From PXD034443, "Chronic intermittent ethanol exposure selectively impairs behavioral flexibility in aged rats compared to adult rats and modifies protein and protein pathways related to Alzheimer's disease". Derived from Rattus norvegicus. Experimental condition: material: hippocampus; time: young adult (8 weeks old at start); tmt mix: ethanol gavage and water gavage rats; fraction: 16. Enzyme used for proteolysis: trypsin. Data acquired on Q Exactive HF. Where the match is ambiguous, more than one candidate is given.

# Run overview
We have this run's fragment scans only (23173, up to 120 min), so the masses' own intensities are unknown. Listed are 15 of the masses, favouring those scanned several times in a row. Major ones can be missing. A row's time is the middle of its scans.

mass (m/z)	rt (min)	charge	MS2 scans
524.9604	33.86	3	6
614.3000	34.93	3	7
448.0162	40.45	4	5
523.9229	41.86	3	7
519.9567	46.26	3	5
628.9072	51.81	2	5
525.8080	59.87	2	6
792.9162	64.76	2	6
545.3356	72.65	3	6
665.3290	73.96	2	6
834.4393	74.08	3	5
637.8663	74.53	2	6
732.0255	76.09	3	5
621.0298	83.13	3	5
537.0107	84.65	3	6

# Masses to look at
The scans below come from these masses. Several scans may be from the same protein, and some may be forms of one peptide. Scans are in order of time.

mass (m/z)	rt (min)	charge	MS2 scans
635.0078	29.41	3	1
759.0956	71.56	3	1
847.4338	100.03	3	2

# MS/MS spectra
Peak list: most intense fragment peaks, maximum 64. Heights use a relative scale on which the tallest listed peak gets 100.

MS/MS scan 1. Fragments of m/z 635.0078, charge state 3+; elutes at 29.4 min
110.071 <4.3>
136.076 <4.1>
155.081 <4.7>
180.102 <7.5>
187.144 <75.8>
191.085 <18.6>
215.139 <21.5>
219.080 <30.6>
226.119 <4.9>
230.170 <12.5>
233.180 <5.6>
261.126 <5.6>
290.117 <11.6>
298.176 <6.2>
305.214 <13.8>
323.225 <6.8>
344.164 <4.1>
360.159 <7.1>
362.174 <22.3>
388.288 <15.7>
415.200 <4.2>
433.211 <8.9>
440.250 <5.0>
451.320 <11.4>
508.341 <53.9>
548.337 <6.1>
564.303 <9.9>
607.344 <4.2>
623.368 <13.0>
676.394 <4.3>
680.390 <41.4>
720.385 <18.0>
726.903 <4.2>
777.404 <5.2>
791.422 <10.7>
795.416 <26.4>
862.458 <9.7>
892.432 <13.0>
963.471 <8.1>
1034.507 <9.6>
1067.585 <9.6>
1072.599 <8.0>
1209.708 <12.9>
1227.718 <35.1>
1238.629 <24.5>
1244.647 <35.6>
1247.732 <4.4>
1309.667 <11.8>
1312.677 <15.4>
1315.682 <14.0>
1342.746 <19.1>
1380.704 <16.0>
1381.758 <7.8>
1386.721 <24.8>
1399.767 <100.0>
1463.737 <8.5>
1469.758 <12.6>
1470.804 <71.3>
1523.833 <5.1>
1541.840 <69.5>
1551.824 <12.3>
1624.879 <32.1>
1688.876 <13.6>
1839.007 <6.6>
What it could be:
* TLM(ox)AAGDK(tmtpro)DGDGK(tmtpro), 0.99
Protein: Parvalbumin alpha (Pvalb, P02625)
Fragment matches: 1399.77: y8+; 187.14: a2+; 1470.80: y9+; 1541.84: y10+; 508.34: y2+; 680.39: y4+; 1227.72: y6+; 1624.88: y11-CH4SO+; 219.08: int M(ox)A; 795.42: y5+; 362.17: b3+; 215.14: b2+; 1342.75: y7+; 191.09: int M(ox)A-CO; 720.39: int GDK(tmtpro)D; 305.21: whole tag; 1688.88: y11+; 623.37: y3+; 1209.71: y6-H2O+; 290.12: int M(ox)AA; 451.32: y1+; 433.21: b4+; 1381.76: y8-H2O+; 298.18: b3-CH4SO+; 548.34: int DK(tmtpro); 261.13: int LM(ox); 777.40: y5-H2O+; 1523.83: y10-H2O+; 440.25: b5-CH4SO+; 676.39: int AGDK(tmtpro); 726.90: y9-H2O++; 415.20: b4-H2O+; 344.16: b3-H2O+

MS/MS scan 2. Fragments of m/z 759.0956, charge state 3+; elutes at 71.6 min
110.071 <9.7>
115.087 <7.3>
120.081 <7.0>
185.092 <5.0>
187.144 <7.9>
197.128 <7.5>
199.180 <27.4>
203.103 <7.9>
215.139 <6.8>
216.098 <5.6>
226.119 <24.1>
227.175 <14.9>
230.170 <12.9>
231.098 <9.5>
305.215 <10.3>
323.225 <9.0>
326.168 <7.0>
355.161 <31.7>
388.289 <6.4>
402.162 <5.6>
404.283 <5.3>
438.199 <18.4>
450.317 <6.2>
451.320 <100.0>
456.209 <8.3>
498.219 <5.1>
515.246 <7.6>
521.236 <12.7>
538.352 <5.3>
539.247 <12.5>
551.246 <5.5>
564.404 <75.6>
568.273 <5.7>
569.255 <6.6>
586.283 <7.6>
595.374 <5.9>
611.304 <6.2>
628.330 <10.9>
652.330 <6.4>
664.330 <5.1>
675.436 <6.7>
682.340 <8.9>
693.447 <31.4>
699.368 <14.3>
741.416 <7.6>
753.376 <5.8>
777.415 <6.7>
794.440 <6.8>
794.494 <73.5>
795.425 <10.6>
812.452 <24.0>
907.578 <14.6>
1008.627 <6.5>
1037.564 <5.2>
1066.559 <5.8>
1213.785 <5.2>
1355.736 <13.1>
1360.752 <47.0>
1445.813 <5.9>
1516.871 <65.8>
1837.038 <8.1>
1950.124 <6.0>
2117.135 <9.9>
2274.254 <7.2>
What it could be:
* IITNGELAPQETTITEIK(tmtpro), 0.99
Protein: Adenylate kinase 5 (Ak5, A0A8I6GL77)
Fragment matches: 451.32: y1+; 564.40: y2+; 794.49: y4+; 355.16: int PQE; 693.45: y3+; 199.18: a2+; 226.12: int PQ; 812.45: b8+; 227.18: b2+; 907.58: y5+; 628.33: b6+; 795.43: b8-NH3+; 305.22: whole tag; 231.10: int ET; 456.21: int PQET; 203.10: int TT; 187.14: int IT-CO; 741.42: b7+; 197.13: int IT-H2O; 215.14: int IT; 794.44: b8-H2O+; 675.44: y3-H2O+; 1008.63: y6+; 611.30: b6-NH3+; 1445.81: y10-H2O+; 216.10: int TN; 402.16: int TNGE; 1037.56: b10+; 185.09: int TT-H2O

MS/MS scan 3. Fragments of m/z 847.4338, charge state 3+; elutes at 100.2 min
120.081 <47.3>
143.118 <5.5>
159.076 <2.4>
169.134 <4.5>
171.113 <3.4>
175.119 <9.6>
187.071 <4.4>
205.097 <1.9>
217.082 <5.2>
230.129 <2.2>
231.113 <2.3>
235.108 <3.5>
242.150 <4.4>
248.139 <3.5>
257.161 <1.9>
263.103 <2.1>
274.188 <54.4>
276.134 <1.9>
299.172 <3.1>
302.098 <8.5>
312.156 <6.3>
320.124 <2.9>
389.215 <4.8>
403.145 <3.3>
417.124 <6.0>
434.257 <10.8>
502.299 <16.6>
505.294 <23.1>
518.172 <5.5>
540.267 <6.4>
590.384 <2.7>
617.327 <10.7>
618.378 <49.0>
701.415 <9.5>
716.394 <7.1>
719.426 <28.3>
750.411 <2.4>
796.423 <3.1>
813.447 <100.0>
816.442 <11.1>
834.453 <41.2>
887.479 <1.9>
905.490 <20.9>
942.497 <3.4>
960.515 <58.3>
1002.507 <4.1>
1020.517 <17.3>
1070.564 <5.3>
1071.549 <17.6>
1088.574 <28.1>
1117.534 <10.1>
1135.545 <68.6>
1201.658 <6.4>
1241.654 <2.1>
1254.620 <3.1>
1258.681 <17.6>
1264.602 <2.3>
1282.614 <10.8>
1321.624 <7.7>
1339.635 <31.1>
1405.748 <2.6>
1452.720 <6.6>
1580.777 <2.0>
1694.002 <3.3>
What it could be:
* (tmtpro)-EALTDADDFGLQFPVDLDVR, 0.99
Protein: Phospholipid scramblase 3 (Plscr3, Q6QBQ4)
Fragment matches: 813.45: y7+; 1135.55: b8+; 960.52: y8+; 274.19: y2+; 618.38: b3+; 120.08: imm(F); 834.45: b5+; 1339.64: b10+; 719.43: b4+; 1088.57: y9+; 505.29: b2+; 905.49: b6+; 1071.55: y9-NH3+; 1258.68: y11+; 1020.52: b7+; 502.30: y4+; 816.44: b5-H2O+; 434.26: b1+; 1282.61: b9+; 617.33: y5+; 1117.53: b8-H2O+; 175.12: y1+; 701.42: b4-H2O+; 302.10: int DAD; 1321.62: b10-H2O+; 716.39: y6+; 1452.72: b11+; 1201.66: y10+; 540.27: int PVDLD; 312.16: int PVD; 417.12: int DADD; 143.12: int GL-CO; 1070.56: y9-H2O+; 217.08: int TD; 389.22: y3+; 242.15: int LQ; 187.07: int DA; 1002.51: b7-H2O+; 248.14: int QF-CO; 235.11: int DF-CO; 942.50: y8-H2O+; 171.11: int GL; 403.15: int TDAD; 1254.62: a9+; 796.42: y7-NH3+; 299.17: int GLQ; 320.12: int DFG; 590.38: a3+; 1405.75: y12+; 159.08: int DA-CO; 1264.60: b9-H2O+; 263.10: int DF; 1241.65: y11-NH3+; 1580.78: b12+; 887.48: b6-H2O+; 205.10: int FG; 276.13: int QF; 257.16: y2-NH3+

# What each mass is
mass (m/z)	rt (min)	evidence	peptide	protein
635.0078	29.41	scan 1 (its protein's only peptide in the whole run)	TLM(ox)AAGDK(tmtpro)DGDGK(tmtpro)	Pvalb (rests on one peptide)
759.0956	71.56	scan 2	IITNGELAPQETTITEIK(tmtpro)	Ak5
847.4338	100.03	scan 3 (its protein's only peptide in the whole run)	(tmtpro)-EALTDADDFGLQFPVDLDVR	Plscr3 (rests on one peptide)